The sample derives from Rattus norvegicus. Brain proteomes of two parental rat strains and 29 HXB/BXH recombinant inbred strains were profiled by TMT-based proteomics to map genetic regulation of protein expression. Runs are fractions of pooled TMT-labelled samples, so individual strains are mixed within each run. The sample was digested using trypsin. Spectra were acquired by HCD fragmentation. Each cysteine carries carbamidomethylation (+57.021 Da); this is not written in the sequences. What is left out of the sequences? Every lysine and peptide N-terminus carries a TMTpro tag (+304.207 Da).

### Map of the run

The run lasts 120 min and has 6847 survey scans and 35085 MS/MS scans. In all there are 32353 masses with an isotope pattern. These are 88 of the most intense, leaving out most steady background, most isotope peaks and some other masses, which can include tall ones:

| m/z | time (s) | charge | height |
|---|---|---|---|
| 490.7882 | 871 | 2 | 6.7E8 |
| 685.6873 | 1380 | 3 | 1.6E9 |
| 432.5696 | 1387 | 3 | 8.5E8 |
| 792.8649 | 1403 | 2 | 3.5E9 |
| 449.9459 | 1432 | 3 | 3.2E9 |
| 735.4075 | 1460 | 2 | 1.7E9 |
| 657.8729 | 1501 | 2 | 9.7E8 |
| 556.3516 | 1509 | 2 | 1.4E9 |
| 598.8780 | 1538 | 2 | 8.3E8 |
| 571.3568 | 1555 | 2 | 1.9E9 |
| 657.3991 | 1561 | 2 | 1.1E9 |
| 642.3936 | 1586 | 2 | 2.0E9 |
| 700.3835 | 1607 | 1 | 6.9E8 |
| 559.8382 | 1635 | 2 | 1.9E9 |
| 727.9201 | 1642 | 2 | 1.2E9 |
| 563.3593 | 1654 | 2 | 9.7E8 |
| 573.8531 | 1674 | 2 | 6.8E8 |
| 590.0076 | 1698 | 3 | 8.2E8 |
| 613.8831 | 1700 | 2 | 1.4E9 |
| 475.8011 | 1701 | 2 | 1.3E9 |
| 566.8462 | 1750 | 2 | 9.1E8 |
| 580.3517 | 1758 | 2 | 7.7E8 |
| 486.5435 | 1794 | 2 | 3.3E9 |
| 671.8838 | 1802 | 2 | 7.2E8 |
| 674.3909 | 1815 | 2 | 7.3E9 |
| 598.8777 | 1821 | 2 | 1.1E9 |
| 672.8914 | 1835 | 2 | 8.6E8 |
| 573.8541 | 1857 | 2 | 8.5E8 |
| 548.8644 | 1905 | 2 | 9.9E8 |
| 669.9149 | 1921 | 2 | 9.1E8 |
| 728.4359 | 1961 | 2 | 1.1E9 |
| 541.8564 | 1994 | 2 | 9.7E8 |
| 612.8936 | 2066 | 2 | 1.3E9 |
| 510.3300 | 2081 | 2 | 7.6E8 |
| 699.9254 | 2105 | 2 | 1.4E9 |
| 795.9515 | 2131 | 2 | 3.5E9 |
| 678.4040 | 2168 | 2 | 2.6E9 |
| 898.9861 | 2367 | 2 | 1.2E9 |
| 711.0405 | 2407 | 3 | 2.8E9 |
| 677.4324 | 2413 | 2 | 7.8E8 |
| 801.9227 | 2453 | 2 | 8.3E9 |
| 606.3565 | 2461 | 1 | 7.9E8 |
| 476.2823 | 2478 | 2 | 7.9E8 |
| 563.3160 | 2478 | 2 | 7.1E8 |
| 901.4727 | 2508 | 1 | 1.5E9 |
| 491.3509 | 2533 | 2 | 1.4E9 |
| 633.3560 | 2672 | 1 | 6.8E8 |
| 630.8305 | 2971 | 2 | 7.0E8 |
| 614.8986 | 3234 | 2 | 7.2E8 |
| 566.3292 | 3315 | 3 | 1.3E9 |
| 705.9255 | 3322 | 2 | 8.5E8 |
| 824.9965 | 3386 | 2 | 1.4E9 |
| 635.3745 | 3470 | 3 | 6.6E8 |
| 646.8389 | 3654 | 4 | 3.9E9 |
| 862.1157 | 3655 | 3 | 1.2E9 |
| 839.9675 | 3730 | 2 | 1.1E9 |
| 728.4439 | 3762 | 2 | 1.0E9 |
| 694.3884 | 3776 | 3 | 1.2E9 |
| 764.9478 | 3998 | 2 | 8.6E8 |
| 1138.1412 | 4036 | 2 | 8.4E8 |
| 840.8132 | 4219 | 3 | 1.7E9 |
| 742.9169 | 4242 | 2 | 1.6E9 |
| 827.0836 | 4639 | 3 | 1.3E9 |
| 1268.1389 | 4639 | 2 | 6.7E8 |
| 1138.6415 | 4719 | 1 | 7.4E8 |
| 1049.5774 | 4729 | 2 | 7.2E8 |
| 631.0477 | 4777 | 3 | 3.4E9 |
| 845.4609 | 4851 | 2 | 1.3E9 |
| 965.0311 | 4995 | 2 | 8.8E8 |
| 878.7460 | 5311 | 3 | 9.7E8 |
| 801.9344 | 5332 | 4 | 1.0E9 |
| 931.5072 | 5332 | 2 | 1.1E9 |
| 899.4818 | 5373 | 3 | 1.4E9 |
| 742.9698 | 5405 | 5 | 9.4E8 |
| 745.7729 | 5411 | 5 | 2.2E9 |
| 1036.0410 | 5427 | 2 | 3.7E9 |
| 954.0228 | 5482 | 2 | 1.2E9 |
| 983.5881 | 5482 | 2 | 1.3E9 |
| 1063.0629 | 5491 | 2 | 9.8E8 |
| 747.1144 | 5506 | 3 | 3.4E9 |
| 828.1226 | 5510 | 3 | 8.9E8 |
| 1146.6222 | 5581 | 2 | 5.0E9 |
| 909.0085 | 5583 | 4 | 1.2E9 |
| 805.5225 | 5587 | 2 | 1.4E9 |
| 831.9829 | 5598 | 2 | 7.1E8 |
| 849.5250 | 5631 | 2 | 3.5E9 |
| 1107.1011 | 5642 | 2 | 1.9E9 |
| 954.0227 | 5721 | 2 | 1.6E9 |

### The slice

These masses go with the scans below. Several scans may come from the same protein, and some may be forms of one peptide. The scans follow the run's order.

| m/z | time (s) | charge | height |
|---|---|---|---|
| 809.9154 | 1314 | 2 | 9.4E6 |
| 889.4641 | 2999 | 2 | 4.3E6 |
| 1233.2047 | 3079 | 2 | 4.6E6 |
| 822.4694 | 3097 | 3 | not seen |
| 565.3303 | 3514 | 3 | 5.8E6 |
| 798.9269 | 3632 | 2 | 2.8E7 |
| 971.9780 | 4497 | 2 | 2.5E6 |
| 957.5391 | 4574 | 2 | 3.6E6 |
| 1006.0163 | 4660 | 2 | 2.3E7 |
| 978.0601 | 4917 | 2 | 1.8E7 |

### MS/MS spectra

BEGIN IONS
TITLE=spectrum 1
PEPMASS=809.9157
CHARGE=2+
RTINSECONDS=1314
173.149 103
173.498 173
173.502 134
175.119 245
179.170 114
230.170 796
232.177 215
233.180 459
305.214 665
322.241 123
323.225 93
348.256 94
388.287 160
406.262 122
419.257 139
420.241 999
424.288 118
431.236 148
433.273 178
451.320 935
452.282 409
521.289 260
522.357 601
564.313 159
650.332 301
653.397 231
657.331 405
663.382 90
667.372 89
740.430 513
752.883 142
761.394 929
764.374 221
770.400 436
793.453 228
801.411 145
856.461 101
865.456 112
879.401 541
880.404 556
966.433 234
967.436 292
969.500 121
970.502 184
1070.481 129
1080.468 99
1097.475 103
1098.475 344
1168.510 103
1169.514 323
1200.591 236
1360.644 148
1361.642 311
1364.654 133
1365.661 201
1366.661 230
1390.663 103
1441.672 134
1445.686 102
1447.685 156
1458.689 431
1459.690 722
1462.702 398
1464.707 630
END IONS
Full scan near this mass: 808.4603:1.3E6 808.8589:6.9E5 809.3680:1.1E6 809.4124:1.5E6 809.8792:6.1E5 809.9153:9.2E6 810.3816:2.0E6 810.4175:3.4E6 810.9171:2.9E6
Likeliest peptide: DTENDSMAK - secure, 99%
From: Formin-like 1 (Fmnl1, A0A8I5ZYX6)
Fragment ions: y1 = 451.320, y2 = 522.357, y3 = 653.397, y4 = 740.430, y6 = 969.500, b1 = 420.241, b2 = 521.289, b3 = 650.332, b4 = 764.374, b5 = 879.401, b6 = 966.433, b7 = 1097.475, b8 = 1168.510, cleaved tag = 305.214, b5 isotope = 880.404

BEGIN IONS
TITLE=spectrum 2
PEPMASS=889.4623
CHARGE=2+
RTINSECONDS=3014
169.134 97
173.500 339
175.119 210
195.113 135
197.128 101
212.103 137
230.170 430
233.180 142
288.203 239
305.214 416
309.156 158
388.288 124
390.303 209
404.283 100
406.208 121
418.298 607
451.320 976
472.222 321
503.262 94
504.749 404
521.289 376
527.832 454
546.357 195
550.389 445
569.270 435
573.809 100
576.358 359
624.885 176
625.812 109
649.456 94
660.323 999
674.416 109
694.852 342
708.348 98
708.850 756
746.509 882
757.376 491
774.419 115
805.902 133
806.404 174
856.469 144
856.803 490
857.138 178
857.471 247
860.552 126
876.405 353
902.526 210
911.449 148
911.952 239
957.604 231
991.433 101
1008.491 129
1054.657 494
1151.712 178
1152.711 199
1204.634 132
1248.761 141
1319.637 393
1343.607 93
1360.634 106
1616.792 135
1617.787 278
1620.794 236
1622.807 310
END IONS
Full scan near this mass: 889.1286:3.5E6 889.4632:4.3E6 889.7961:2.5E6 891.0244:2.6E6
Likeliest peptide: LQQLDEENSELR - probable, 90%
From: Rab11 family-interacting protein 3 (Rab11fip3, A0A8I6GLH8)
Fragment ions: y1 = 175.119, y2 = 288.203, y7 = 876.405, y8 = 991.433, y11 = 1360.634, b1 = 418.298, b2 = 546.357, b3 = 674.416, b5 = 902.526, y11-NH3 = 1343.607, a1 = 390.303, cleaved tag = 305.214

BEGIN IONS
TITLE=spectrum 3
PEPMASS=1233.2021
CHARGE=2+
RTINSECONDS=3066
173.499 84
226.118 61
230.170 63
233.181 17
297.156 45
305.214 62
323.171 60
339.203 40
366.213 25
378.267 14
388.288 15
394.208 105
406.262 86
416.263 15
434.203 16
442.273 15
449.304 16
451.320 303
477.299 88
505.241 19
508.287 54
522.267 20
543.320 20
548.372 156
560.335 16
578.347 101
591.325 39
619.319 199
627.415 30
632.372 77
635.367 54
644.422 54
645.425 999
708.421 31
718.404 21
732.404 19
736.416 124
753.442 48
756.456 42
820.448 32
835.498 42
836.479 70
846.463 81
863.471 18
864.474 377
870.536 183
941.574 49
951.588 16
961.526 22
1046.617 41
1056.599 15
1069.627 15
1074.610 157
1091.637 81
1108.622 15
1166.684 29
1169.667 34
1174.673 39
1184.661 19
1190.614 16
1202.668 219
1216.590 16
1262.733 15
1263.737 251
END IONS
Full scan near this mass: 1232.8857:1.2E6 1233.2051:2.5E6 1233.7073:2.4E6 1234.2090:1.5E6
Likeliest peptide: TATGTQPLQPPQAPQPPK - secure, 99%
From: RAB GTPase activating protein 1-like (Rabgap1l, A0A8I6AXS5)
Fragment ions: y1 = 451.320, y2 = 548.372, y3 = 645.425, y5 = 870.536, y6 = 941.574, y7 = 1069.627, y8 = 1166.684, y9 = 1263.737, y9++ = 632.372, b1 = 406.262, b2 = 477.299, b3 = 578.347, b4 = 635.367, b5 = 736.416, b6 = 864.474, b7 = 961.526, b8 = 1074.610, b9 = 1202.668, y3-H2O = 627.415, y4-NH3 = 756.456, b3-H2O = 560.335, b5-H2O = 718.404, b6-H2O = 846.463, b8-H2O = 1056.599, b9-H2O = 1184.661, a1 = 378.267, a2 = 449.304, a5 = 708.421, a6 = 836.479, a8 = 1046.617, a9 = 1174.673, QP internal = 226.118, PQA internal = 297.156, QPP internal = 323.171, QPL internal = 339.203, PPQA internal = 394.208, PQAPQ internal = 522.267, PPQAPQ internal = 619.319, cleaved tag = 305.214

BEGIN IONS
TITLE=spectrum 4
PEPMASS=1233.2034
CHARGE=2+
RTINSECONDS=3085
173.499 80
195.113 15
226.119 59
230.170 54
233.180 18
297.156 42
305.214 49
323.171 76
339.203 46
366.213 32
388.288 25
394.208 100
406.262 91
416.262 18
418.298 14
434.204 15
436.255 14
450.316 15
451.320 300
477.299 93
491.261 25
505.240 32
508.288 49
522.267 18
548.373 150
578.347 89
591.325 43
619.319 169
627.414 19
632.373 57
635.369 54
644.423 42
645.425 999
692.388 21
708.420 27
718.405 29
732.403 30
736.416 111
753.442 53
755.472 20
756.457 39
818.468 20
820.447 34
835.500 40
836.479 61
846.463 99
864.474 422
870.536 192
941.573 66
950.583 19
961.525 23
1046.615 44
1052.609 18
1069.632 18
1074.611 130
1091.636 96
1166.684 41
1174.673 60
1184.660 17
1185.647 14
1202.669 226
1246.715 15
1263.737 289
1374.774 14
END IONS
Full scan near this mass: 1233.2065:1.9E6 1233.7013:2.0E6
Same precursor as scan 3 and at about the same time. Recurring here: that scan's y2, y3, y5, y6, y7, y8, y9 and y9++.
Likeliest peptide: TATGTQPLQPPQAPQPPK - secure, 99%
From: RAB GTPase activating protein 1-like (Rabgap1l, A0A8I6AXS5)
Fragment ions: y1 = 451.320, y2 = 548.373, y3 = 645.425, y5 = 870.536, y6 = 941.573, y7 = 1069.632, y8 = 1166.684, y9 = 1263.737, y9++ = 632.373, b1 = 406.262, b2 = 477.299, b3 = 578.347, b4 = 635.369, b5 = 736.416, b6 = 864.474, b7 = 961.525, b8 = 1074.611, b9 = 1202.669, y3-H2O = 627.414, y4-H2O = 755.472, y4-NH3 = 756.457, y7-NH3 = 1052.609, y9-NH3 = 1246.715, y10-NH3 = 1374.774, b5-H2O = 718.405, b6-H2O = 846.463, b9-H2O = 1184.660, b9-NH3 = 1185.647, a5 = 708.420, a6 = 836.479, a8 = 1046.615, a9 = 1174.673, PP internal = 195.113, QP internal = 226.119, PQA internal = 297.156, QPP internal = 323.171, QPL internal = 339.203, PPQA internal = 394.208, PLQP internal = 436.255, PPQAP internal = 491.261, PQAPQ internal = 522.267, PPQAPQ internal = 619.319, cleaved tag = 305.214

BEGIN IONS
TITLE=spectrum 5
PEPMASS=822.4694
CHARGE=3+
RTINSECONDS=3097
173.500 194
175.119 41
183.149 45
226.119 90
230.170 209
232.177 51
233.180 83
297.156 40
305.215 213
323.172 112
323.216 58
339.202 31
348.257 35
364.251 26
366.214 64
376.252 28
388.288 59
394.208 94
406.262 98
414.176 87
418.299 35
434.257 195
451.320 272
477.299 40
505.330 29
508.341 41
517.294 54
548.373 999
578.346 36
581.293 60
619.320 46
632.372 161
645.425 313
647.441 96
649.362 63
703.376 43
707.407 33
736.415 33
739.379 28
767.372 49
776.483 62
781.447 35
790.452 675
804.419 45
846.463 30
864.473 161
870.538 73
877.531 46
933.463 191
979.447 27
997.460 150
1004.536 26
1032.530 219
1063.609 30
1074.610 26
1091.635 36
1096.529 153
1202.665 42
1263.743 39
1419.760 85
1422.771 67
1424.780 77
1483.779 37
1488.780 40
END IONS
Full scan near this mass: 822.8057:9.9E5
The same neutral mass as scan 3, in a different charge state. Recurring here: scan 3's b8, b9, y1, y2, y3, y5, y9 and y9++.
Likeliest peptide: TATGTQPLQPPQAPQPPK - secure, 99%
From: RAB GTPase activating protein 1-like (Rabgap1l, A0A8I6AXS5)
Fragment ions: y1 = 451.320, y2 = 548.373, y3 = 645.425, y3++ = 323.216, y5 = 870.538, y9 = 1263.743, y9++ = 632.372, b1 = 406.262, b2 = 477.299, b3 = 578.346, b5 = 736.415, b6 = 864.473, b8 = 1074.610, b9 = 1202.665, b6-H2O = 846.463, PQA internal = 297.156, QPP internal = 323.172, QPL internal = 339.202, PPQA internal = 394.208, PPQAPQ internal = 619.320, cleaved tag = 305.215
Probably mixed in: EM[+15.9949]WTEVPK, 2+, precursor 822.45. Ions: b2 = 581.293, y3 = 647.441, b3 = 767.372, y4 = 776.483, y5 = 877.531, b5 = 997.460, y6 = 1063.609, b6 = 1096.529

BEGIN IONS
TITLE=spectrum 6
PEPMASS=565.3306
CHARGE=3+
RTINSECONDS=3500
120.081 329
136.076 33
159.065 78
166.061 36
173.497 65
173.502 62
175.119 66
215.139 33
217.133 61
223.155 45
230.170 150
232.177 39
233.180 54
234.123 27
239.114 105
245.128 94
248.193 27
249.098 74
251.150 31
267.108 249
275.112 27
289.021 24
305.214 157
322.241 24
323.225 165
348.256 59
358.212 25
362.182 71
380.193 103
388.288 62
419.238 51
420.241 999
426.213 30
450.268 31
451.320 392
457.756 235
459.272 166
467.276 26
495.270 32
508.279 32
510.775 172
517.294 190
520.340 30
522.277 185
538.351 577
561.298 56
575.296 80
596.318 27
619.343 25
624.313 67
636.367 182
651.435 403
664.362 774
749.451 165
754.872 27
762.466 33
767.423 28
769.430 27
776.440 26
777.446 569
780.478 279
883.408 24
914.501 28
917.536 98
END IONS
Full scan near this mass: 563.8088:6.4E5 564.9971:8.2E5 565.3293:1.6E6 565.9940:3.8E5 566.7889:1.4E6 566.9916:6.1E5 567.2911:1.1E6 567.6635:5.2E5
Likeliest peptide: DPFIHEISK - secure, 99%
From: G-protein coupled receptor-associated sorting protein 1 (Gprasp1, Q920R4)
Fragment ions: y1 = 451.320, y2 = 538.351, y3 = 651.435, y4 = 780.478, y5 = 917.536, y5++ = 459.272, b1 = 420.241, b2 = 517.294, b3 = 664.362, b4 = 777.446, b5 = 914.501, b5++ = 457.756, b6++ = 522.277, y2-H2O = 520.340, y4-H2O = 762.466, y5-H2O++ = 450.268, a3 = 636.367, a4 = 749.451, PF-CO internal = 217.133, IH-CO internal = 223.155, HE-CO internal = 239.114, PF internal = 245.128, HE-H2O internal = 249.098, IH internal = 251.150, HE internal = 267.108, PFI internal = 358.212, IHE-H2O internal = 362.182, IHE internal = 380.193, PFIH internal = 495.270, PFIHE internal = 624.313, immonium F = 120.081, cleaved tag = 305.214

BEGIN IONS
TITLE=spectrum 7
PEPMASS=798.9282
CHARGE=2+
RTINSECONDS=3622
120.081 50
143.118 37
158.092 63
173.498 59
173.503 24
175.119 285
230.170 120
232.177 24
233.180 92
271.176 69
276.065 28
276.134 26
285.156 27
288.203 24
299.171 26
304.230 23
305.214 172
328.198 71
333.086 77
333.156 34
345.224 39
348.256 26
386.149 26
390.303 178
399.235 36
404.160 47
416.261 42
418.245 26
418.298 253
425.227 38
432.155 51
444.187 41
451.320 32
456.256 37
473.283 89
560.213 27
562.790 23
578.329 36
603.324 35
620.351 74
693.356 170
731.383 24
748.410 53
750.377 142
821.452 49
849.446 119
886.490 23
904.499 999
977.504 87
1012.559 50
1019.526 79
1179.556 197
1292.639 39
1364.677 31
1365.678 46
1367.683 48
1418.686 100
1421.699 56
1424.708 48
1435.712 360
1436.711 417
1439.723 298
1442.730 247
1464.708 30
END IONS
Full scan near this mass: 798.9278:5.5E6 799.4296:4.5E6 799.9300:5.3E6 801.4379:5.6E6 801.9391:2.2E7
Likeliest peptide: ICDGVQFGAGIR - secure, 99%
From: Sorting and assembly machinery component 50 homolog (Samm50, Q6AXV4)
Fragment ions: y1 = 175.119, y2 = 288.203, y3 = 345.224, y4 = 416.261, y5 = 473.283, y6 = 620.351, y7 = 748.410, y9 = 904.499, y10 = 1019.526, y11 = 1179.556, b1 = 418.298, b2 = 578.329, b3 = 693.356, b4 = 750.377, b5 = 849.446, b6 = 977.504, y1-NH3 = 158.092, y2-NH3 = 271.176, y3-NH3 = 328.198, y4-NH3 = 399.235, y5-NH3 = 456.256, y6-NH3 = 603.324, y7-NH3 = 731.383, a1 = 390.303, a5 = 821.452, CD internal = 276.065, QF internal = 276.134, GVQ internal = 285.156, GAGI internal = 299.171, CDG internal = 333.086, QFG internal = 333.156, CDGV internal = 432.155, immonium F = 120.081, cleaved tag = 305.214

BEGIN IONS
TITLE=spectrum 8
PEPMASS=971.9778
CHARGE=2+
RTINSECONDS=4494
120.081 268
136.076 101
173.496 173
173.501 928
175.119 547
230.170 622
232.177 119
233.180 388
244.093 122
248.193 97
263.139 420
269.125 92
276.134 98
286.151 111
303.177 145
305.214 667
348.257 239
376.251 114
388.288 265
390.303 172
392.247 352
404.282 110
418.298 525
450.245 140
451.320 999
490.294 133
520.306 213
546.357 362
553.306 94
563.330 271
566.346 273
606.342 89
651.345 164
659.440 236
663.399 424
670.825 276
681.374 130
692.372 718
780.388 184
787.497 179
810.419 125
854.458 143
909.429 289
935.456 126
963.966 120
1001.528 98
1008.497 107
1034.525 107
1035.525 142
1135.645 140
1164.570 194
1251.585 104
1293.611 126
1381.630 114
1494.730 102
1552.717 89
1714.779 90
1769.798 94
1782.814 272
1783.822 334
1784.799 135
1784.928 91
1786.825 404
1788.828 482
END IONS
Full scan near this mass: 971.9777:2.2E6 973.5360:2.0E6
Likeliest peptide: SQMEEVQDELFQR - secure, 99%
From: Epidermal growth factor receptor kinase substrate 8 (Eps8, F1M3L7)
Fragment ions: y1 = 175.119, y2 = 303.177, y3 = 450.245, y4 = 563.330, y5 = 692.372, y7 = 935.456, y8 = 1034.525, b1 = 392.247, b2 = 520.306, b3 = 651.345, b4 = 780.388, b5 = 909.429, b6 = 1008.497, b8 = 1251.585, y2-NH3 = 286.151, immonium F = 120.081, cleaved tag = 305.214

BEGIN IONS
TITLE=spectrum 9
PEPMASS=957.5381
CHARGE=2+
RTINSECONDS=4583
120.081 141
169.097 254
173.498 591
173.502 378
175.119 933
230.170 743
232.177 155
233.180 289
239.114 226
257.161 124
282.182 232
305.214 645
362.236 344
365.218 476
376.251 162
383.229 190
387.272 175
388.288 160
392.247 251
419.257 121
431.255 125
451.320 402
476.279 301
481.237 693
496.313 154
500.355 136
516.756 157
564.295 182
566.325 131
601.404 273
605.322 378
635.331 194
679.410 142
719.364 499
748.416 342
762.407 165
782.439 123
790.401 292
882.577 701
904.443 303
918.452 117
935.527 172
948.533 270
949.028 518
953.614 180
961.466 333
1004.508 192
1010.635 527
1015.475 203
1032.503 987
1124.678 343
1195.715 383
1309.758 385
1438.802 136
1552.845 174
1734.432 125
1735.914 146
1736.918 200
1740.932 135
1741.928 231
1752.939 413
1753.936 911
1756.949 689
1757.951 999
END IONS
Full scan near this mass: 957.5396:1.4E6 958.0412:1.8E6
Likeliest peptide: GNENANGAPAITLLVR - secure, 99%
From: FACT complex subunit (Supt16h, D4A4J0)
Fragment ions: y1 = 175.119, y3 = 387.272, y4 = 500.355, y5 = 601.404, y8 = 882.577, y9 = 953.614, y10 = 1010.635, y11 = 1124.678, y12 = 1195.715, y13 = 1309.758, y14 = 1438.802, y15 = 1552.845, b1 = 362.236, b2 = 476.279, b3 = 605.322, b4 = 719.364, b5 = 790.401, b6 = 904.443, b7 = 961.466, b8 = 1032.503, y2-NH3 = 257.161, b8-NH3 = 1015.475, a5 = 762.407, a8 = 1004.508, parent-H2O++ = 948.533, parent-NH3++ = 949.028, AP internal = 169.097, PAI internal = 282.182, PAIT internal = 383.229, PAITL internal = 496.313, cleaved tag = 305.214

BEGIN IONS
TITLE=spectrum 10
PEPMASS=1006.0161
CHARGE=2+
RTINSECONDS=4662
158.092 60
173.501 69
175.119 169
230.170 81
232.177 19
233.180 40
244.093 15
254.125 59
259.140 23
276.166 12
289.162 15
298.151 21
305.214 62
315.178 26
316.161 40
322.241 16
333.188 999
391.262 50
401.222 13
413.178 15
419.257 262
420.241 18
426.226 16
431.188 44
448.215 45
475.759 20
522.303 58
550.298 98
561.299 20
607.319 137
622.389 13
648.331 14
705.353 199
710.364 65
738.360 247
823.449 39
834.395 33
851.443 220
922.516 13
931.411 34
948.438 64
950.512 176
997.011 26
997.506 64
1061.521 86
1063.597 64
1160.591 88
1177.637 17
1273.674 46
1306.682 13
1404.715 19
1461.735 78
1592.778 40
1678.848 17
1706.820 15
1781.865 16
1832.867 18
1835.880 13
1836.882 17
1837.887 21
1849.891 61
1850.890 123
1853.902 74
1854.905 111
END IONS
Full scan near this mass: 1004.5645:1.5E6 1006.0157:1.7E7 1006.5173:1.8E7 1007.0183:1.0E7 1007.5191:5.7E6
Likeliest peptide: NMGMIVINEGSLDGTR - secure, 99%
From: Phospholipid-transporting ATPase (Atp8a1, A6JDA0)
Fragment ions: y1 = 175.119, y2 = 276.166, y3 = 333.188, y4 = 448.215, y5 = 561.299, y6 = 648.331, y7 = 705.353, y8 = 834.395, y9 = 948.438, y10 = 1061.521, y11 = 1160.591, y12 = 1273.674, y13 = 1404.715, y14 = 1461.735, y15 = 1592.778, b1 = 419.257, b2 = 550.298, b3 = 607.319, b4 = 738.360, b5 = 851.443, b6 = 950.512, b7 = 1063.597, b8 = 1177.637, b9 = 1306.682, b13 = 1678.848, y1-NH3 = 158.092, y2-NH3 = 259.140, y3-H2O = 315.178, y3-NH3 = 316.161, y4-NH3 = 431.188, y9-NH3 = 931.411, a1 = 391.262, a2 = 522.303, a4 = 710.364, a5 = 823.449, a6 = 922.516, parent-H2O++ = 997.011, parent-NH3++ = 997.506, NE internal = 244.093, GMIV internal = 401.222, cleaved tag = 305.214

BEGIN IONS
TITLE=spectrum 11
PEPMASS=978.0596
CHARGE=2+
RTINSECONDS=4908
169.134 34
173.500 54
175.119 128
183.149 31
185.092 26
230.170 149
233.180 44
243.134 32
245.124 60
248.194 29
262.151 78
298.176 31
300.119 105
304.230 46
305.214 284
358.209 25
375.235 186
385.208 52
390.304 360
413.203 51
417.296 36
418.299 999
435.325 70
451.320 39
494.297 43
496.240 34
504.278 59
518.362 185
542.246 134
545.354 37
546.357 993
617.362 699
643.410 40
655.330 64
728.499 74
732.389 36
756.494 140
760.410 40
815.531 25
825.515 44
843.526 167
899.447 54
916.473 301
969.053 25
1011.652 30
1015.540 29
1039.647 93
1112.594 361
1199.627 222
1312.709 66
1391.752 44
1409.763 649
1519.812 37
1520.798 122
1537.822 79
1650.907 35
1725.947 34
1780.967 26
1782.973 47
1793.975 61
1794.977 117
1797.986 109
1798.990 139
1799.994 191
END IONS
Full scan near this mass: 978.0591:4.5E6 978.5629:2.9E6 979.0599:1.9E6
Likeliest peptide: LQPLSPVPSDIEISR - secure, 99%
From: Monofunctional C1-tetrahydrofolate synthase, mitochondrial (Mthfd1l, B2GUZ3)
Fragment ions: y1 = 175.119, y2 = 262.151, y3 = 375.235, y4 = 504.278, y5 = 617.362, y6 = 732.389, y8 = 916.473, y9 = 1015.540, y10 = 1112.594, y11 = 1199.627, y12 = 1312.709, y13 = 1409.763, y14 = 1537.822, b1 = 418.299, b2 = 546.357, b3 = 643.410, b4 = 756.494, b5 = 843.526, b7 = 1039.647, y2-NH3 = 245.124, y3-NH3 = 358.209, y8-NH3 = 899.447, y13-H2O = 1391.752, y14-H2O = 1519.812, y14-NH3 = 1520.798, y14-H2O++ = 760.410, b5-H2O = 825.515, a1 = 390.304, a2 = 518.362, a4 = 728.499, a5 = 815.531, a7 = 1011.652, parent-H2O++ = 969.053, SP internal = 185.092, IE internal = 243.134, PLS internal = 298.176, PSD internal = 300.119, PSDI internal = 413.203, PLSPV internal = 494.297, PVPSD internal = 496.240, PSDIE internal = 542.246, PSDIEI internal = 655.330, cleaved tag = 305.214

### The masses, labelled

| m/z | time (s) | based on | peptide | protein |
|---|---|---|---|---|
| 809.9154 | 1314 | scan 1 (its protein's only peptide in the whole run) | DTENDSMAK | Fmnl1 (rests on one peptide) |
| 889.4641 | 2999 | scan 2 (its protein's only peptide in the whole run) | LQQLDEENSELR | Rab11fip3 (rests on one peptide) |
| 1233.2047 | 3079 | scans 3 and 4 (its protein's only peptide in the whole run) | TATGTQPLQPPQAPQPPK | Rabgap1l (rests on one peptide) |
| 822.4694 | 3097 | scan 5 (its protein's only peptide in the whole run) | TATGTQPLQPPQAPQPPK | Rabgap1l (rests on one peptide) |
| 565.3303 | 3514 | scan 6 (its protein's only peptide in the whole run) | DPFIHEISK | Gprasp1 (rests on one peptide) |
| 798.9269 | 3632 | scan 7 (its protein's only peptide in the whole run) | ICDGVQFGAGIR | Samm50 (rests on one peptide) |
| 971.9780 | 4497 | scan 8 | SQMEEVQDELFQR | Eps8 |
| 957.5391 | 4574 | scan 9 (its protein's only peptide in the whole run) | GNENANGAPAITLLVR | Supt16h (rests on one peptide) |
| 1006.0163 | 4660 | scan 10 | NMGMIVINEGSLDGTR | Atp8a1 |
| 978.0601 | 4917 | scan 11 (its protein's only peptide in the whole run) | LQPLSPVPSDIEISR | Mthfd1l (rests on one peptide) |